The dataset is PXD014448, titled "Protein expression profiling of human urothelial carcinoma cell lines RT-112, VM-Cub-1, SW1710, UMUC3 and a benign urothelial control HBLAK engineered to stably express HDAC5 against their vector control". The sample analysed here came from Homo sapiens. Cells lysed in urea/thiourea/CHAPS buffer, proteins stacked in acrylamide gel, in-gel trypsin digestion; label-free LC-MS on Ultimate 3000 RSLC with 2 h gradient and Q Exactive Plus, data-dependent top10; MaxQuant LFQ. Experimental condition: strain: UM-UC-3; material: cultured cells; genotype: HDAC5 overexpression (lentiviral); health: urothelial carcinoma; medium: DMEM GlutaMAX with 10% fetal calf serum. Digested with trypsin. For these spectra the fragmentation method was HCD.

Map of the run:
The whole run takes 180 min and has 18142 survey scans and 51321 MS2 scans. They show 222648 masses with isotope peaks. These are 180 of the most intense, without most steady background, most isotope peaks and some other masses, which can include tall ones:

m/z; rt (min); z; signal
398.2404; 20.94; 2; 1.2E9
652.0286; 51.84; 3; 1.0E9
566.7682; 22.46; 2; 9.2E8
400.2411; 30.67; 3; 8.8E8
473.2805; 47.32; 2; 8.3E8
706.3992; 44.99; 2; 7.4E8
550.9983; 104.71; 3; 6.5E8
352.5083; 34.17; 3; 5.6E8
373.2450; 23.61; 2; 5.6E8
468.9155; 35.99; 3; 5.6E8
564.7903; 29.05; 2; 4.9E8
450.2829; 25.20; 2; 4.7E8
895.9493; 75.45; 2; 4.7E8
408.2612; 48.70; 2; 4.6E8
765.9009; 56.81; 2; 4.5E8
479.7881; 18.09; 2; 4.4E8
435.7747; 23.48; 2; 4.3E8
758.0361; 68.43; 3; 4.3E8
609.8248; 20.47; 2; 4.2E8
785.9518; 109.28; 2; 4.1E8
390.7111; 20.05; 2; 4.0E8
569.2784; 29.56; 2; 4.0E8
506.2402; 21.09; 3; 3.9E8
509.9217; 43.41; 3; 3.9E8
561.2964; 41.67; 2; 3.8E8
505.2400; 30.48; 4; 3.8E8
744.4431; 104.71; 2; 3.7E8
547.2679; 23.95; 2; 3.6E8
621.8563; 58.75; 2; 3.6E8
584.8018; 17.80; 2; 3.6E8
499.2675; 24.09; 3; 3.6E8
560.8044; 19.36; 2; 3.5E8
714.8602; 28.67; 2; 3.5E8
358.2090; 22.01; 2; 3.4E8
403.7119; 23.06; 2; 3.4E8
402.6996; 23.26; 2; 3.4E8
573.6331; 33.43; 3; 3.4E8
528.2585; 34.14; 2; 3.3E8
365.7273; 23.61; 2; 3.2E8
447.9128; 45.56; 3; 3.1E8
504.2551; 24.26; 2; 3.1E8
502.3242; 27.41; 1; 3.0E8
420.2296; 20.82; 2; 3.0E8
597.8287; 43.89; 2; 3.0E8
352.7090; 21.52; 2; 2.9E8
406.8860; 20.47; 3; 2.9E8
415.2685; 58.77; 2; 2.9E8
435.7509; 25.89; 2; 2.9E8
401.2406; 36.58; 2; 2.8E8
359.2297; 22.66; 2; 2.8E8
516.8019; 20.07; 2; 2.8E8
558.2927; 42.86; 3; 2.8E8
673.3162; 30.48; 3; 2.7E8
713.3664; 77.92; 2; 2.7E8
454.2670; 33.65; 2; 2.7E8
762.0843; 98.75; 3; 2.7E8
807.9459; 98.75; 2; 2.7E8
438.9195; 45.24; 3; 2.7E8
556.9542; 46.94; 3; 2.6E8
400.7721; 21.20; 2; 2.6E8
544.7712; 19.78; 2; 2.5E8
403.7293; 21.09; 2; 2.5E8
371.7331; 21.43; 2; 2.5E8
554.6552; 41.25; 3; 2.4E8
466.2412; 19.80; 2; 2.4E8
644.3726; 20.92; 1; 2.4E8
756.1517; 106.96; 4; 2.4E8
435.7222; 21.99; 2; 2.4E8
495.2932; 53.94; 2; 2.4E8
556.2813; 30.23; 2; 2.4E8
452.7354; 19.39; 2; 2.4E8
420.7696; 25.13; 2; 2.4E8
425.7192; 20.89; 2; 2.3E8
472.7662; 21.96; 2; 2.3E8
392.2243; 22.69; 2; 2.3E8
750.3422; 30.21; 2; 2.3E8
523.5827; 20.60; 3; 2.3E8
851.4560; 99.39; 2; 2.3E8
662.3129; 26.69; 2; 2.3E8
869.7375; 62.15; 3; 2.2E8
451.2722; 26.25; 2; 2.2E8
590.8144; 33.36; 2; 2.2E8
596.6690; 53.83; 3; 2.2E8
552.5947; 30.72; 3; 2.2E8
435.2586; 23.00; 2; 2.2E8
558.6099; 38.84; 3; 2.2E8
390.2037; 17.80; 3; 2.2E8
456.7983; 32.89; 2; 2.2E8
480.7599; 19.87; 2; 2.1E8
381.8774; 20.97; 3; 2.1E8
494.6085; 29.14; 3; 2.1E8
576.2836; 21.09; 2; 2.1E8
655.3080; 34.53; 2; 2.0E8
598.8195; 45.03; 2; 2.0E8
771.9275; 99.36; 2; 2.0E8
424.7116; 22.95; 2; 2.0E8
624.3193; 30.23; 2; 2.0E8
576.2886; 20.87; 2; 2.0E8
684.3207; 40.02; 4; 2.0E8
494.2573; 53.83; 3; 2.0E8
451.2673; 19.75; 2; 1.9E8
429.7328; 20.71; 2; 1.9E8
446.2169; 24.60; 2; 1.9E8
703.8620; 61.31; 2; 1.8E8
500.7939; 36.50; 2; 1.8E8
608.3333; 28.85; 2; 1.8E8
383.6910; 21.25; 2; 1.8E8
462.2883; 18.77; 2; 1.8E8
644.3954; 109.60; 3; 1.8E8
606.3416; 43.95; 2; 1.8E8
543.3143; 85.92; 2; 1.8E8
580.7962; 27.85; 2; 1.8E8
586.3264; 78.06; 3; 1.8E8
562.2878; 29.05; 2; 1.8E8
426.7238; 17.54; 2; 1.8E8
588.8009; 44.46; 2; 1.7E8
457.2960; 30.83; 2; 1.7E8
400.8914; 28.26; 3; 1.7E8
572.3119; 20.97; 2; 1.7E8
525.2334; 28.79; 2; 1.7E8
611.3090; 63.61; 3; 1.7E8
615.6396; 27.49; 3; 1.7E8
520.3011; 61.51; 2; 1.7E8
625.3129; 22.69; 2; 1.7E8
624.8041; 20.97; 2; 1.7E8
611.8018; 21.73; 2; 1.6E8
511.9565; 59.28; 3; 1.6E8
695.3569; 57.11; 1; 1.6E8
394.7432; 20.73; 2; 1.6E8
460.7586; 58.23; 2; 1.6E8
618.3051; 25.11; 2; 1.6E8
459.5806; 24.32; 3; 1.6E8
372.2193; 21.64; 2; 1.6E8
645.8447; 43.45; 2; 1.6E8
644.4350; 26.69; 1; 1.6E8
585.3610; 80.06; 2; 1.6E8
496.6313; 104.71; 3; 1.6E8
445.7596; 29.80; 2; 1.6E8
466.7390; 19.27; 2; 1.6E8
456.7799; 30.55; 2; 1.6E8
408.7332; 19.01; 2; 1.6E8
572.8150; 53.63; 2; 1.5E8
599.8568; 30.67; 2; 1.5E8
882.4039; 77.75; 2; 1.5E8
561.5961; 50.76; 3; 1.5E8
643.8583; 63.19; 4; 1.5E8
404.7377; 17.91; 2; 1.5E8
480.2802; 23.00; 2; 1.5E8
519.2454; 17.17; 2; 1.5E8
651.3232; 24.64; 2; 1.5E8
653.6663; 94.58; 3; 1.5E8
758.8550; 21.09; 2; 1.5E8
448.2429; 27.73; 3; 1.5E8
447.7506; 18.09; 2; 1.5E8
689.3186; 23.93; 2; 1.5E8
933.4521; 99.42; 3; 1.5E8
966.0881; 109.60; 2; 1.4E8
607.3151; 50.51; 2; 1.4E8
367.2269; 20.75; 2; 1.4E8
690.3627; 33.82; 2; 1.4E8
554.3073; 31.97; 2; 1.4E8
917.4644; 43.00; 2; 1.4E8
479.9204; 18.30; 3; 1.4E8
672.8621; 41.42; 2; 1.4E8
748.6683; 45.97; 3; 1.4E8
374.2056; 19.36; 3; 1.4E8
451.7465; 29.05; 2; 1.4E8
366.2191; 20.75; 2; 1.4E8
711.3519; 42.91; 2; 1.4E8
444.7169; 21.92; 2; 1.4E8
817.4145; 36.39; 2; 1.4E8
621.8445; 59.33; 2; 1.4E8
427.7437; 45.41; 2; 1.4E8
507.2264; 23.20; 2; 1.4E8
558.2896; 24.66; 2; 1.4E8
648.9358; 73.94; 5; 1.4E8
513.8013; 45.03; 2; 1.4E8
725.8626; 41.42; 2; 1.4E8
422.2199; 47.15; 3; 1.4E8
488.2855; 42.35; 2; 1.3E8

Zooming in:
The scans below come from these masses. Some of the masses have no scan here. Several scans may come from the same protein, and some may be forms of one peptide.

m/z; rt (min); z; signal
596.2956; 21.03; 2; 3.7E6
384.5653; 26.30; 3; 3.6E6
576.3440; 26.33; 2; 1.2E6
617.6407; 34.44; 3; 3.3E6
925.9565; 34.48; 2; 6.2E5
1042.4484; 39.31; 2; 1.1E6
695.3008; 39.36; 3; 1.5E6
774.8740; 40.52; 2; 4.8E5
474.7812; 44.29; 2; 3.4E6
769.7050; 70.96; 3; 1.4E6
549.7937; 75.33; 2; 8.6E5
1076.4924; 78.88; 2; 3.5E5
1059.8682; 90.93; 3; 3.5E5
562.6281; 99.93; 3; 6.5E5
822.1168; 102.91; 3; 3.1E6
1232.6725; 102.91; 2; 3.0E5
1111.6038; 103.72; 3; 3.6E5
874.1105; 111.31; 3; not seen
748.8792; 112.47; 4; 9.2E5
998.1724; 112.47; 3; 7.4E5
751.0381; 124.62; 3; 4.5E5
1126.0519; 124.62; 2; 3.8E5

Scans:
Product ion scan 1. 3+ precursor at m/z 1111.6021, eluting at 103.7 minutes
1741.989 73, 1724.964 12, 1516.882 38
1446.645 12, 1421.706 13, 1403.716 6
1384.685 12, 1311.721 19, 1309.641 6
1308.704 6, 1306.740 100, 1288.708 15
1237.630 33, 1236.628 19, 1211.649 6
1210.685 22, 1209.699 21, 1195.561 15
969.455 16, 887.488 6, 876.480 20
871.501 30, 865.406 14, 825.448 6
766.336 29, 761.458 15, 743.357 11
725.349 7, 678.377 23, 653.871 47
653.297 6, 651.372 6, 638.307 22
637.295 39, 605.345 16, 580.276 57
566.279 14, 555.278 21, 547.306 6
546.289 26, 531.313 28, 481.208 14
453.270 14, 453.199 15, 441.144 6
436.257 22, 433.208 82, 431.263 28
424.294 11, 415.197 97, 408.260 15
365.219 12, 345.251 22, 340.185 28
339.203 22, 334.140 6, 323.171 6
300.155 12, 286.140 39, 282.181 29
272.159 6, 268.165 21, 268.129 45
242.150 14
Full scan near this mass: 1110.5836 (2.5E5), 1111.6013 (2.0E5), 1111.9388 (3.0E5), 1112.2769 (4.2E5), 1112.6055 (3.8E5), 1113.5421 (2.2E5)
Call: GIPLATGDTSPEPELLPGAPLPPPKEVIN(deam)GNIK - probable
Protein: Eukaryotic translation initiation factor 3 subunit G (EIF3G, O75821)
Ions assigned: 431.26 y4 | 546.29 y5 | 887.49 y8 | 1209.70 y11 | 605.35 y11^2 | 1306.74 y12 | 653.87 y12^2 | 1516.88 y14 | 1741.99 y17 | 871.50 y17^2 | 1210.69 y23^2 | 268.17 b3 | 1236.63 b13 | 1288.71 y12-H2O | 1724.96 y17-NH3 | 268.13 internal-TSP-H2O | 282.18 internal-PLA | 286.14 internal-TSP | 323.17 internal-PGAP | 339.20 internal-LPGA | 436.26 internal-PGAPL | 453.20 internal-PEPE | 453.27 internal-PELL | 555.28 internal-PLATGD

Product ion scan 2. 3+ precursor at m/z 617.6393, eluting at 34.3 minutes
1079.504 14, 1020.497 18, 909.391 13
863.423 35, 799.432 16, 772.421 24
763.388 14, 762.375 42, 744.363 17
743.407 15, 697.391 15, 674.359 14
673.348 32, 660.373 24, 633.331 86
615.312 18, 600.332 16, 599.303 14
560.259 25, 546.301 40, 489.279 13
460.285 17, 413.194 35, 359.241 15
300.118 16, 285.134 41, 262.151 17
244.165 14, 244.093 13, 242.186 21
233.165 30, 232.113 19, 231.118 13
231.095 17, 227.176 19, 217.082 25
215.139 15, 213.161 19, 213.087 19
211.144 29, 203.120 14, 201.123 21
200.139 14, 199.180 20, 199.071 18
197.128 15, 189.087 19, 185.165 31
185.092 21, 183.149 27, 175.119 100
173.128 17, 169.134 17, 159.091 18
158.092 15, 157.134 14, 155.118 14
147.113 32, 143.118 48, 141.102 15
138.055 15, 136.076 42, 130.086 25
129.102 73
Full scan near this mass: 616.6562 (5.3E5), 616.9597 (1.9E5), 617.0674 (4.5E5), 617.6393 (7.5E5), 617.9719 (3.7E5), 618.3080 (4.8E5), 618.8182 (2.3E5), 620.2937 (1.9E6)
Call: FHQFLVSETESGNISR - secure
Protein: RNA cytosine C(5)-methyltransferase NSUN2 (NSUN2, Q08J23)
Ions assigned: 175.12 y1 | 262.15 y2 | 489.28 y4 | 546.30 y5 | 633.33 y6 | 762.38 y7 | 863.42 y8 | 1079.50 y10 | 285.13 b2 | 413.19 b3 | 560.26 b4 | 673.35 b5 | 772.42 b6 | 158.09 y1-NH3 | 744.36 y7-H2O

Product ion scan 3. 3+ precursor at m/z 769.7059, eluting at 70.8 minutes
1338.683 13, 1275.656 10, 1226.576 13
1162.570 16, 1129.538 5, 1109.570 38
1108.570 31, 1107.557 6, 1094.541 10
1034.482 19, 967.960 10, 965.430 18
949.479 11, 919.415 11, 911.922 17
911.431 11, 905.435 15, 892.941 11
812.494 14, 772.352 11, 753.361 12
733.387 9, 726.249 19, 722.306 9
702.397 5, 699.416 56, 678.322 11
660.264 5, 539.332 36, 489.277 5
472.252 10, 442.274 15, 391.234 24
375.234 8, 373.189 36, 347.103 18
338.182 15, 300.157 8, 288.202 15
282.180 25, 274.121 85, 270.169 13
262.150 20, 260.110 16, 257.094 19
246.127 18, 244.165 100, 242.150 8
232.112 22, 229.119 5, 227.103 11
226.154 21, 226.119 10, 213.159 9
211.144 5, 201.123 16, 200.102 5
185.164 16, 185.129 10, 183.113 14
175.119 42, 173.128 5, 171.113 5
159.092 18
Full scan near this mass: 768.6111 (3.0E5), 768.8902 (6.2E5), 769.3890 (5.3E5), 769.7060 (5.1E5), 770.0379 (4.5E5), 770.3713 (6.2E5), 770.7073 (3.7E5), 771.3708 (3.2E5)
Call: LC(cam)VIAEC(cam)GELKEGDDGGIFPK - secure
Protein: Peptidyl-prolyl cis-trans isomerase D (PPID, Q08752)
Ions assigned: 244.17 y2 | 391.23 y3 | 733.39 y7 | 905.44 y9 | 1034.48 y10 | 1162.57 y11 | 1275.66 y12 | 967.96 y18^2 | 274.12 b2 | 373.19 b3 | 226.15 y2-H2O | 246.13 a2 | 300.16 internal-GEL | 347.10 internal-EC(cam)G

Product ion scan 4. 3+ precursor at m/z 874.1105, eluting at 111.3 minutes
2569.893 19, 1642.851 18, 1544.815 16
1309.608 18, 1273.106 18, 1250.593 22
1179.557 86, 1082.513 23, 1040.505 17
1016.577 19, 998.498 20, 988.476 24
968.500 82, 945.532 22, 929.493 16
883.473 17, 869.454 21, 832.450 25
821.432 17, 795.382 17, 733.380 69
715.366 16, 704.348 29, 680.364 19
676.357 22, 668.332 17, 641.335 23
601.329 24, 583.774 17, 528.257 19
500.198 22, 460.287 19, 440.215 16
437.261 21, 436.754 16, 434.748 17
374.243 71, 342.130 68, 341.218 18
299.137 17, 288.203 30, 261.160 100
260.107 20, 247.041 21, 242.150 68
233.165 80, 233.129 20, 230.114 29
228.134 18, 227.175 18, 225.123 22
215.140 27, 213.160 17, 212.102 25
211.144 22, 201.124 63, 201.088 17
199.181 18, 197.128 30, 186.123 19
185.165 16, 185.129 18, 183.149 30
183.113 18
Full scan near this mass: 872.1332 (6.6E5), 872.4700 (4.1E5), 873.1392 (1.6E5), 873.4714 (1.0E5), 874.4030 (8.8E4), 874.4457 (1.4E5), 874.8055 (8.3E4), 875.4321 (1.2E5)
Call: LFLIYYISTQQAPSEADLEQYK - probable
Protein: Sec1 family domain-containing protein 1 (SCFD1, Q8WVM8)
Ions assigned: 680.36 y5 | 795.38 y6 | 1082.51 y9 | 1179.56 y10 | 1250.59 y11 | 261.16 b2 | 374.24 b3 | 233.17 a2 | 500.20 internal-PSEAD

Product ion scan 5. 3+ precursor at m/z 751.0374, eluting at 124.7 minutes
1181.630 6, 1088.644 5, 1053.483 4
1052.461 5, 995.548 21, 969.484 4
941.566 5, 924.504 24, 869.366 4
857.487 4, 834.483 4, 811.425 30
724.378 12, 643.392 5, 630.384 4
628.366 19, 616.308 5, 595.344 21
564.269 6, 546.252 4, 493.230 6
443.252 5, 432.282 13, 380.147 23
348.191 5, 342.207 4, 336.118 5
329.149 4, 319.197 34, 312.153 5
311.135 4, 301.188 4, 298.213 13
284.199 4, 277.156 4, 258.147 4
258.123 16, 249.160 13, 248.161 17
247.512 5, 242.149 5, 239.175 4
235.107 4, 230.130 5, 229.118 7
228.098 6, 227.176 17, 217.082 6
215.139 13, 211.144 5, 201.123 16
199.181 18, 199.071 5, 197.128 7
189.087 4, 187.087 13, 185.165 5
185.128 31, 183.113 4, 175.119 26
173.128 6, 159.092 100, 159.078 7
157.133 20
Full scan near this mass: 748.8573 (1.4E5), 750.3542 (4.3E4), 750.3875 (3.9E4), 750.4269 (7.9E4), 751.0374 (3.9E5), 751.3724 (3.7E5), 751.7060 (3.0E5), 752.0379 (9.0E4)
Call: GTSTYDGFGLAWAISEYIATK - secure
Protein: DNA mismatch repair protein Msh2 (MSH2, P43246)
Ions assigned: 248.16 y2 | 319.20 y3 | 432.28 y4 | 595.34 y5 | 724.38 y6 | 811.43 y7 | 924.50 y8 | 995.55 y9 | 1181.63 y10 | 159.08 b2 | 301.19 y3-H2O | 228.10 b3-H2O | 329.15 b4-H2O | 1052.46 b11-H2O | 157.13 internal-LA-CO | 173.13 internal-IS-CO | 183.11 internal-IS-H2O | 185.13 internal-LA | 189.09 internal-TS | 199.07 internal-SE-H2O | 201.12 internal-IS | 217.08 internal-SE | 230.13 internal-AW-CO | 242.15 internal-GLA | 249.16 internal-YI-CO | 258.12 internal-AW | 277.16 internal-YI | 336.12 internal-YDG | 348.19 internal-YIA | 380.15 internal-TYD | 493.23 internal-ISEY | 159.09 imm(W)

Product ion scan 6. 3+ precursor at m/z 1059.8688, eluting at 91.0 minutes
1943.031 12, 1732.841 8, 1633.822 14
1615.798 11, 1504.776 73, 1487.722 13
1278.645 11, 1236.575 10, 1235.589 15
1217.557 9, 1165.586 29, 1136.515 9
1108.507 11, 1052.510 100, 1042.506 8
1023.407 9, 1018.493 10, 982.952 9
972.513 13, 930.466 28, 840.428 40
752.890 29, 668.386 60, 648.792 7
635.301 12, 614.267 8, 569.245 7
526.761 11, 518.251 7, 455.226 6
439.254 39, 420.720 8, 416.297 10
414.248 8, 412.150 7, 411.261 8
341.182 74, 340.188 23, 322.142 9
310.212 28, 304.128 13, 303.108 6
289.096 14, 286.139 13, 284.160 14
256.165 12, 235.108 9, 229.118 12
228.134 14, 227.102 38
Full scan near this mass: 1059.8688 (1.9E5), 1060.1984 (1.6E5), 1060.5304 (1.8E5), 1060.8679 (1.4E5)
Call: YASIC(cam)QQN(deam)GIVPIVEPEILPDGDHDLKR - favoured; YASIC(cam)Q(deam)QNGIVPIVEPEILPDGDHDLKR - outside chance; YASIC(cam)QQ(deam)NGIVPIVEPEILPDGDHDLKR - outside chance
Protein: Fructose-bisphosphate aldolase A (ALDOA, P04075) (or a close relative)
Ions assigned, assuming the first: 416.30 y3 | 668.39 y5 | 840.43 y7 | 420.72 y7^2 | 1052.51 y9 | 526.76 y9^2 | 1165.59 y10 | 1504.78 y13 | 752.89 y13^2 | 1633.82 y14 | 1943.03 y17 | 235.11 b2 | 322.14 b3 | 1023.41 b9 | 1136.52 b10 | 1235.59 b11 | 518.25 y9-NH3^2 | 1487.72 y13-NH3 | 1615.80 y14-H2O | 304.13 b3-H2O | 1217.56 b11-H2O | 1108.51 a10 | 227.10 internal-EP | 229.12 internal-VE | 286.14 internal-N(deam)GI | 289.10 internal-C(cam)Q | 310.21 internal-IVP | 340.19 internal-PEI | 439.25 internal-PIVE

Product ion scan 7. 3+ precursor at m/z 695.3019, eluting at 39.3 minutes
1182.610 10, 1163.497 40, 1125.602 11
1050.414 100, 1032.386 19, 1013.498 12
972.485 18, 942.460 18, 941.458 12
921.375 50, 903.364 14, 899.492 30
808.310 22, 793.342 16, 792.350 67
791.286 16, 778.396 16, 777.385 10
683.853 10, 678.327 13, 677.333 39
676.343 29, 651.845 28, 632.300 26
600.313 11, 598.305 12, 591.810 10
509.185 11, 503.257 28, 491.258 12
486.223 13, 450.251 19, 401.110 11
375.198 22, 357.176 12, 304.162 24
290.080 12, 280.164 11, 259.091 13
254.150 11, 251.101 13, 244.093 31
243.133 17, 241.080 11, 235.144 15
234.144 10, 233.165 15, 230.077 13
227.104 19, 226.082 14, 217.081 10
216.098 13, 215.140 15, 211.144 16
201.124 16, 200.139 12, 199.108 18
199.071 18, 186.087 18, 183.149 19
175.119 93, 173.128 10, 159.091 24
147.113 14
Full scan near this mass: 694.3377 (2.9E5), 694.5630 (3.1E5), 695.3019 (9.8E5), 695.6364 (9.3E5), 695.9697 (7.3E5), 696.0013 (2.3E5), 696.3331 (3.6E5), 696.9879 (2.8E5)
Call: YSEEANNLIEEC(cam)EQAER - secure
Protein: ERO1-like protein alpha (ERO1A, Q96HE7)
Ions assigned: 175.12 y1 | 304.16 y2 | 375.20 y3 | 503.26 y4 | 632.30 y5 | 921.38 y7 | 1050.41 y8 | 1163.50 y9 | 251.10 b2 | 509.19 b4 | 808.31 b7 | 903.36 y7-H2O | 791.29 b7-NH3

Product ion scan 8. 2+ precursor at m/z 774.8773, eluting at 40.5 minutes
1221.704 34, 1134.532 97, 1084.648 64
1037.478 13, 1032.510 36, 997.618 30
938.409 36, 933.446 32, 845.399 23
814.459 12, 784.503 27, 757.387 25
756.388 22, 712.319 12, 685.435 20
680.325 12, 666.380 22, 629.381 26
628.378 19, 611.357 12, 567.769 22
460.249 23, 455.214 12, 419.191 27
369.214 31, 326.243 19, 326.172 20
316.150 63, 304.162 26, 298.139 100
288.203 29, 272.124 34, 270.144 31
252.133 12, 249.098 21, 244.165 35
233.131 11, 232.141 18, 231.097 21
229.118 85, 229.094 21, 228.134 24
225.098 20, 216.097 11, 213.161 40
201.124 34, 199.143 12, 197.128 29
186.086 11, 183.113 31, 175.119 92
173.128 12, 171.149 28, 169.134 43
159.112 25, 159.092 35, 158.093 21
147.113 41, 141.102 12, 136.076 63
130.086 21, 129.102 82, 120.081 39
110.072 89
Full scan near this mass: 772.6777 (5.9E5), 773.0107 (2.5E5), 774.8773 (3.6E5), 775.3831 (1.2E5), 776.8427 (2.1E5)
Call: LDSVPVEEQEEFK - secure
Protein: Kinetochore protein Nuf2 (NUF2, Q9BZD4)
Ions assigned: 147.11 y1 | 680.33 y5 | 938.41 y7 | 1037.48 y8 | 1134.53 y9 | 567.77 y9^2 | 229.12 b2 | 316.15 b3 | 129.10 y1-H2O | 130.09 y1-NH3 | 298.14 b3-H2O | 201.12 a2 | 326.17 internal-PVE | 455.21 internal-PVEE | 712.32 internal-PVEEQE | 120.08 imm(F)

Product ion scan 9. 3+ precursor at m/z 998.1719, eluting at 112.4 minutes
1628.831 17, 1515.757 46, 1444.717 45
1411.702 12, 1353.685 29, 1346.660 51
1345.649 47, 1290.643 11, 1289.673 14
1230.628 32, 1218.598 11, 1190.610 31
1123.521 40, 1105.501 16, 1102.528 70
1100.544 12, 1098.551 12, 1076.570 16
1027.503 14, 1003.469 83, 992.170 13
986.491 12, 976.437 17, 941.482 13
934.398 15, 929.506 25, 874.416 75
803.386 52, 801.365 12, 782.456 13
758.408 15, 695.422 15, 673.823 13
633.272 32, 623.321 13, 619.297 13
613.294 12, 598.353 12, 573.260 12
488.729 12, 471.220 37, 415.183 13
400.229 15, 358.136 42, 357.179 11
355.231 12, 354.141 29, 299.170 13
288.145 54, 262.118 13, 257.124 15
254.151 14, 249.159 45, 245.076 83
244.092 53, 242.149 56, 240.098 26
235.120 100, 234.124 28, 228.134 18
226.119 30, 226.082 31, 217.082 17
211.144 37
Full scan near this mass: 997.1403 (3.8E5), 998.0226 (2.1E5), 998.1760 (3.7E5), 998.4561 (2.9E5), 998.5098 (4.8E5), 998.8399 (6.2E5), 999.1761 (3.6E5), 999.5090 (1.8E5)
Call: HPAGQQLDEFLQLAVDKVEAGLGSGPC(cam)R - secure
Protein: MMS19 nucleotide excision repair protein homolog (MMS19, Q96T76)
Ions assigned: 633.27 y6 | 803.39 y8 | 874.42 y9 | 1003.47 y10 | 1102.53 y11 | 1230.63 y12 | 1345.65 y13 | 1444.72 y14 | 1515.76 y15 | 1628.83 y16 | 235.12 b2 | 619.30 b6 | 976.44 b9 | 488.73 b9^2 | 1123.52 b10 | 415.18 y3-NH3 | 288.15 b3-H2O | 1105.50 b10-H2O | 1218.60 b11-H2O | 1346.66 b12-H2O | 673.82 b12-H2O^2 | 992.17 prec-H2O^3 | 217.08 internal-DE-CO | 226.12 internal-PAG | 228.13 internal-GLG | 242.15 internal-QL | 245.08 internal-DE | 257.12 internal-QQ | 299.17 internal-AGLG | 355.23 internal-LQL | 357.18 internal-QLD

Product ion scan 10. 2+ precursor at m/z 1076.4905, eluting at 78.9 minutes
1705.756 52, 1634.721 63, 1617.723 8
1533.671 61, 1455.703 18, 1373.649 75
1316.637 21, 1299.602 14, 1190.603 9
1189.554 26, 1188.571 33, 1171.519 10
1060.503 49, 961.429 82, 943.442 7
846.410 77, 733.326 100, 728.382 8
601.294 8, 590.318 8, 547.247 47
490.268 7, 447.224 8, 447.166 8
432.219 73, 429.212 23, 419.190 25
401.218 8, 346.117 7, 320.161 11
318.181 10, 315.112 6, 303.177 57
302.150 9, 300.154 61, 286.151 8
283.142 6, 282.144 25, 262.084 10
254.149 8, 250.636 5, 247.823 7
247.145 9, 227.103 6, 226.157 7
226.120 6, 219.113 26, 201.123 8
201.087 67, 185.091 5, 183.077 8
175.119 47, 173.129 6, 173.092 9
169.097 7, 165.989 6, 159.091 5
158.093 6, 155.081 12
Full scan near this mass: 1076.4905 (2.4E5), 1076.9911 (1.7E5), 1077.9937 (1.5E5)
Call: EAVFATC(cam)GQQVDIWDEQR - secure
Protein: DDB1- and CUL4-associated factor 13 (DCAF13, Q9NV06)
Ions assigned: 175.12 y1 | 303.18 y2 | 432.22 y3 | 547.25 y4 | 733.33 y5 | 846.41 y6 | 961.43 y7 | 1060.50 y8 | 1188.57 y9 | 1373.65 y11 | 1533.67 y12 | 1634.72 y13 | 1705.76 y14 | 201.09 b2 | 300.15 b3 | 447.22 b4 | 158.09 y1-NH3 | 286.15 y2-NH3 | 1299.60 y10-NH3 | 183.08 b2-H2O | 282.14 b3-H2O | 429.21 b4-H2O | 601.29 b6-H2O | 173.09 a2 | 219.11 internal-FA | 247.15 internal-VF | 262.08 internal-TC(cam) | 302.15 internal-FAT-H2O | 318.18 internal-AVF | 320.16 internal-FAT | 346.12 internal-C(cam)GQ | 447.17 internal-TC(cam)GQ | 159.09 imm(W)

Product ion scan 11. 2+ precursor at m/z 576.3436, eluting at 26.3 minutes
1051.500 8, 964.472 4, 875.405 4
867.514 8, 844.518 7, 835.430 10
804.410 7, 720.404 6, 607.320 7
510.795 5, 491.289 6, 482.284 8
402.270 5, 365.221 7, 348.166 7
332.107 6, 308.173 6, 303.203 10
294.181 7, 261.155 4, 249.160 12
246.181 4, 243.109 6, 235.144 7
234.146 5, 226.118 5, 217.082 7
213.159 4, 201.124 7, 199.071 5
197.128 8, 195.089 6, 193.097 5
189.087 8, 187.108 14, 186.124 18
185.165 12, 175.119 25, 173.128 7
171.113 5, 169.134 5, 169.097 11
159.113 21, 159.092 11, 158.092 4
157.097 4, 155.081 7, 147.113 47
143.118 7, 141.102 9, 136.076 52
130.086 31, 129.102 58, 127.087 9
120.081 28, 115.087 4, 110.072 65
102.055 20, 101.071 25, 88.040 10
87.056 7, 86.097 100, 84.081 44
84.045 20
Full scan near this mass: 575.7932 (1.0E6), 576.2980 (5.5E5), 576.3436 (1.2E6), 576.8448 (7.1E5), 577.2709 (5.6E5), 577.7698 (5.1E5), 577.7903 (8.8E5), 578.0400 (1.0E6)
Call: LGHTDILVGVK - secure
Protein: Exosome complex component RRP42 (EXOSC7, Q15024)
Ions assigned: 147.11 y1 | 246.18 y2 | 303.20 y3 | 402.27 y4 | 844.52 y8 | 491.29 y9^2 | 171.11 b2 | 308.17 b3 | 129.10 y1-H2O | 130.09 y1-NH3 | 482.28 y9-H2O^2 | 510.80 y10-H2O^2 | 143.12 a2 | 84.08 imm(K-NH3) | 86.10 imm(L/I) | 88.04 imm(D) | 110.07 imm(H)

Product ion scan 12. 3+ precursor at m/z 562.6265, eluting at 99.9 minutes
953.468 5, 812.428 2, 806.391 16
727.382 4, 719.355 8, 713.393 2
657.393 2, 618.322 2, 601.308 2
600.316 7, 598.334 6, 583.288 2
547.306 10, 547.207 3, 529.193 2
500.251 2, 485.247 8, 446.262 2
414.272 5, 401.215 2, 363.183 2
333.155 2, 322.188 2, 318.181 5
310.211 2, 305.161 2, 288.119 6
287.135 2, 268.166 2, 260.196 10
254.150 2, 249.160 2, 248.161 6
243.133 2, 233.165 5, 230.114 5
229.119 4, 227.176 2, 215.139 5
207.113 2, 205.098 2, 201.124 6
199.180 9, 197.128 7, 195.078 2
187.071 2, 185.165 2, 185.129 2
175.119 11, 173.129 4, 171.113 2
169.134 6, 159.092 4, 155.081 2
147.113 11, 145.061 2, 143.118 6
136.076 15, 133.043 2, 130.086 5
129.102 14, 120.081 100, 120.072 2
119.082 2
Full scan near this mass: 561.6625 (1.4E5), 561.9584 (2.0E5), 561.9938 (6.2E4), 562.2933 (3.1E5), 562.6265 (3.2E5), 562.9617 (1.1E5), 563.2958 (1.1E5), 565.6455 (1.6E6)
Call: IETHLFAFEIYFR - secure
Protein: N-alpha-acetyltransferase 15, NatA auxiliary subunit (NAA15, Q9BXJ9)
Ions assigned: 175.12 y1 | 322.19 y2 | 485.25 y3 | 598.33 y4 | 727.38 y5 | 243.13 b2 | 812.43 b7 | 601.31 b10^2 | 305.16 y2-NH3 | 215.14 a2 | 120.08 imm(F) | 136.08 imm(Y)

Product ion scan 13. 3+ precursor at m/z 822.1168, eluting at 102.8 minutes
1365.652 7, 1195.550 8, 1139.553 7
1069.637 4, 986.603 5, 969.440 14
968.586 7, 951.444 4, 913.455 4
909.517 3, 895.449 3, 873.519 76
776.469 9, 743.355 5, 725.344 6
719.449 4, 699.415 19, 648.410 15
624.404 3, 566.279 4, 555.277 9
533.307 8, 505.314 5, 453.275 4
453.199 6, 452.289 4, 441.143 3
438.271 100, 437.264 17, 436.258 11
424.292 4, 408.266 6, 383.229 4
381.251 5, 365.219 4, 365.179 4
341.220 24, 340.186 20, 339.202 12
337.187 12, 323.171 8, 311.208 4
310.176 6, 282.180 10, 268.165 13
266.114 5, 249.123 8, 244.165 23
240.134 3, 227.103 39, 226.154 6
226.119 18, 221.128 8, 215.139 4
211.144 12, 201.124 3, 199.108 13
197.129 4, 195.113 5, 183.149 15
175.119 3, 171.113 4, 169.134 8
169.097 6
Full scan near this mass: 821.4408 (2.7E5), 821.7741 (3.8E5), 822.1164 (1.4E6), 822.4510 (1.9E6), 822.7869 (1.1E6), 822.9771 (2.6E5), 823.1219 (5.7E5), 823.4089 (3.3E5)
Relative to scan 1, the neutral mass is about 868.46 Da lighter. The peaks in common include scan 1's b3. Shifted by that mass, divided by the ion's charge: that scan's y17 to 873.52 (y9 here), y17^2 to 437.26 (y9^2 here).
Call: GIPLATGDTSPEPELLPGAPLPPPK - secure
Protein: Eukaryotic translation initiation factor 3 subunit G (EIF3G, O75821)
Ions assigned: 244.17 y2 | 341.22 y3 | 438.27 y4 | 648.41 y6 | 719.45 y7 | 776.47 y8 | 873.52 y9 | 437.26 y9^2 | 986.60 y10 | 171.11 b2 | 268.17 b3 | 381.25 b4 | 452.29 b5 | 913.46 b10 | 1139.55 b12 | 1365.65 b14 | 226.15 y2-H2O | 895.45 b10-H2O | 424.29 a5 | 169.10 internal-AP | 183.15 internal-IP-CO | 195.11 internal-PP | 199.11 internal-PE-CO | 211.14 internal-IP | 226.12 internal-PGA | 227.10 internal-PE | 282.18 internal-PLA | 323.17 internal-PGAP | 339.20 internal-LPGA | 340.19 internal-PEL | 383.23 internal-PLAT | 436.26 internal-PGAPL | 453.20 internal-PEPE | 533.31 internal-PGAPLP | 555.28 internal-PLATGD | 566.28 internal-PEPEL

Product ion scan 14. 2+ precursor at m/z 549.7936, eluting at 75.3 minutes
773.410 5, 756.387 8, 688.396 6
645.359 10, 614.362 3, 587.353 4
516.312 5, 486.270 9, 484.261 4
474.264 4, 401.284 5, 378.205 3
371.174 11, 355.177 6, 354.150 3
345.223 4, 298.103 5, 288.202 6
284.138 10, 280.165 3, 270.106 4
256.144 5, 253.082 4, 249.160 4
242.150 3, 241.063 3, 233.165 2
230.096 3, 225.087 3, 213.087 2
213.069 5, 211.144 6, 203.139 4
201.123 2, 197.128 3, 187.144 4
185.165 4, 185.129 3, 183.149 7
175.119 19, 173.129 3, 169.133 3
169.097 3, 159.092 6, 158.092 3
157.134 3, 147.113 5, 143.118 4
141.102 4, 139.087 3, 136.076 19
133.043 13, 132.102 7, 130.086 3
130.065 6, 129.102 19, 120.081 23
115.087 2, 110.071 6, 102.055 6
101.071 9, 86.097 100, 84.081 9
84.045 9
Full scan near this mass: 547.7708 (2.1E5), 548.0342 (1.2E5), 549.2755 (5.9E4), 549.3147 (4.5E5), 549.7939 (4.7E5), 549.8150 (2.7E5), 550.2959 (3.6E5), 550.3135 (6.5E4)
Call: (pyro)-QTLQEDLLR - secure
Protein: DNA mismatch repair protein Msh2 (MSH2, P43246)
Ions assigned: 175.12 y1 | 288.20 y2 | 401.28 y3 | 516.31 y4 | 645.36 y5 | 773.41 y6 | 213.09 b2 | 158.09 y1-NH3 | 756.39 y6-NH3 | 378.21 y6-H2O^2 | 84.05 a1 | 86.10 imm(L/I) | 101.07 imm(Q) | 102.06 imm(E)

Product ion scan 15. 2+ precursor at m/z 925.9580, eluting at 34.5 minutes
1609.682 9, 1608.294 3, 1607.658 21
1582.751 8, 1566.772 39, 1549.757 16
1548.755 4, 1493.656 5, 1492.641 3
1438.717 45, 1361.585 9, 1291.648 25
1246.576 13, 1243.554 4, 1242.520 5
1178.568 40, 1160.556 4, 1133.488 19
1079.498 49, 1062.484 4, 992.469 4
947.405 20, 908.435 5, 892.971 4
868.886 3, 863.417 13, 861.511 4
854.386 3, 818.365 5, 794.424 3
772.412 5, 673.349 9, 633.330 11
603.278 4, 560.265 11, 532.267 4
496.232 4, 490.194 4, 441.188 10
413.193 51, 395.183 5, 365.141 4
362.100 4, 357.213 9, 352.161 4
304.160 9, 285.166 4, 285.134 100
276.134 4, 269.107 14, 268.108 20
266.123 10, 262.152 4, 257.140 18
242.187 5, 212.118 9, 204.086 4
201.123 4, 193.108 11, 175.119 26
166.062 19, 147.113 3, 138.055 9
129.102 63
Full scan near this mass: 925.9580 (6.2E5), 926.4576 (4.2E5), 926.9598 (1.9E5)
The same neutral mass as scan 2, in a different charge state and at about the same time. Recurring here: scan 2's b4, b5, b6, y1, y2, y6, y8 and y10.
Call: FHQFLVSETESGNISR - secure
Protein: RNA cytosine C(5)-methyltransferase NSUN2 (NSUN2, Q08J23)
Ions assigned: 175.12 y1 | 262.15 y2 | 633.33 y6 | 863.42 y8 | 992.47 y9 | 1079.50 y10 | 1178.57 y11 | 1291.65 y12 | 1438.72 y13 | 1566.77 y14 | 285.13 b2 | 413.19 b3 | 560.27 b4 | 673.35 b5 | 772.41 b6 | 1062.48 y10-NH3 | 1160.56 y11-H2O | 1548.76 y14-H2O | 1549.76 y14-NH3 | 395.18 b3-H2O | 257.14 a2 | 532.27 a4 | 201.12 internal-IS | 266.12 internal-HQ | 276.13 internal-QF

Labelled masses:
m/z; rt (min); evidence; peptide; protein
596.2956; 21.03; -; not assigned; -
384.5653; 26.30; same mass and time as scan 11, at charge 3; LGHTDILVGVK; EXOSC7
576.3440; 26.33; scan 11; LGHTDILVGVK; EXOSC7
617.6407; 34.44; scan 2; FHQFLVSETESGNISR; NSUN2
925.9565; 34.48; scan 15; FHQFLVSETESGNISR; NSUN2
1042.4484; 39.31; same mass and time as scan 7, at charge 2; YSEEANNLIEEC(cam)EQAER; ERO1A
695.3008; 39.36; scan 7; YSEEANNLIEEC(cam)EQAER; ERO1A
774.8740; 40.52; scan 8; LDSVPVEEQEEFK; NUF2
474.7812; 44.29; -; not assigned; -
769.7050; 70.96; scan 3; LC(cam)VIAEC(cam)GELKEGDDGGIFPK; PPID
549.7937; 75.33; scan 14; (pyro)-QTLQEDLLR; MSH2
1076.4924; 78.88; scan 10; EAVFATC(cam)GQQVDIWDEQR; DCAF13
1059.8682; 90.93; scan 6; YASIC(cam)QQN(deam)GIVPIVEPEILPDGDHDLKR (site uncertain); ALDOA (or a close relative)
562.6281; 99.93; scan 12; IETHLFAFEIYFR; NAA15
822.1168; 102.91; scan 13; GIPLATGDTSPEPELLPGAPLPPPK; EIF3G
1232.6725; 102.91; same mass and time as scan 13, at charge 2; GIPLATGDTSPEPELLPGAPLPPPK; EIF3G
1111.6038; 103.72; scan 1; GIPLATGDTSPEPELLPGAPLPPPKEVIN(deam)GNIK; EIF3G
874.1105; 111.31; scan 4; LFLIYYISTQQAPSEADLEQYK; SCFD1
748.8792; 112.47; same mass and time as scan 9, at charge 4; HPAGQQLDEFLQLAVDKVEAGLGSGPC(cam)R; MMS19
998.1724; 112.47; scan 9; HPAGQQLDEFLQLAVDKVEAGLGSGPC(cam)R; MMS19
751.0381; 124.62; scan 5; GTSTYDGFGLAWAISEYIATK; MSH2
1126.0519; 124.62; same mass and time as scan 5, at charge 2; GTSTYDGFGLAWAISEYIATK; MSH2

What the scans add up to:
- Scans 1 and 13: 2 peptides of Eukaryotic translation initiation factor 3 subunit G (EIF3G, O75821). These scans cover residues 33-65 of its 320 residues.
- Scans 5 and 14: 2 peptides of DNA mismatch repair protein Msh2 (MSH2, P43246). These scans cover residues 374-382 and 753-773 of its 934 residues.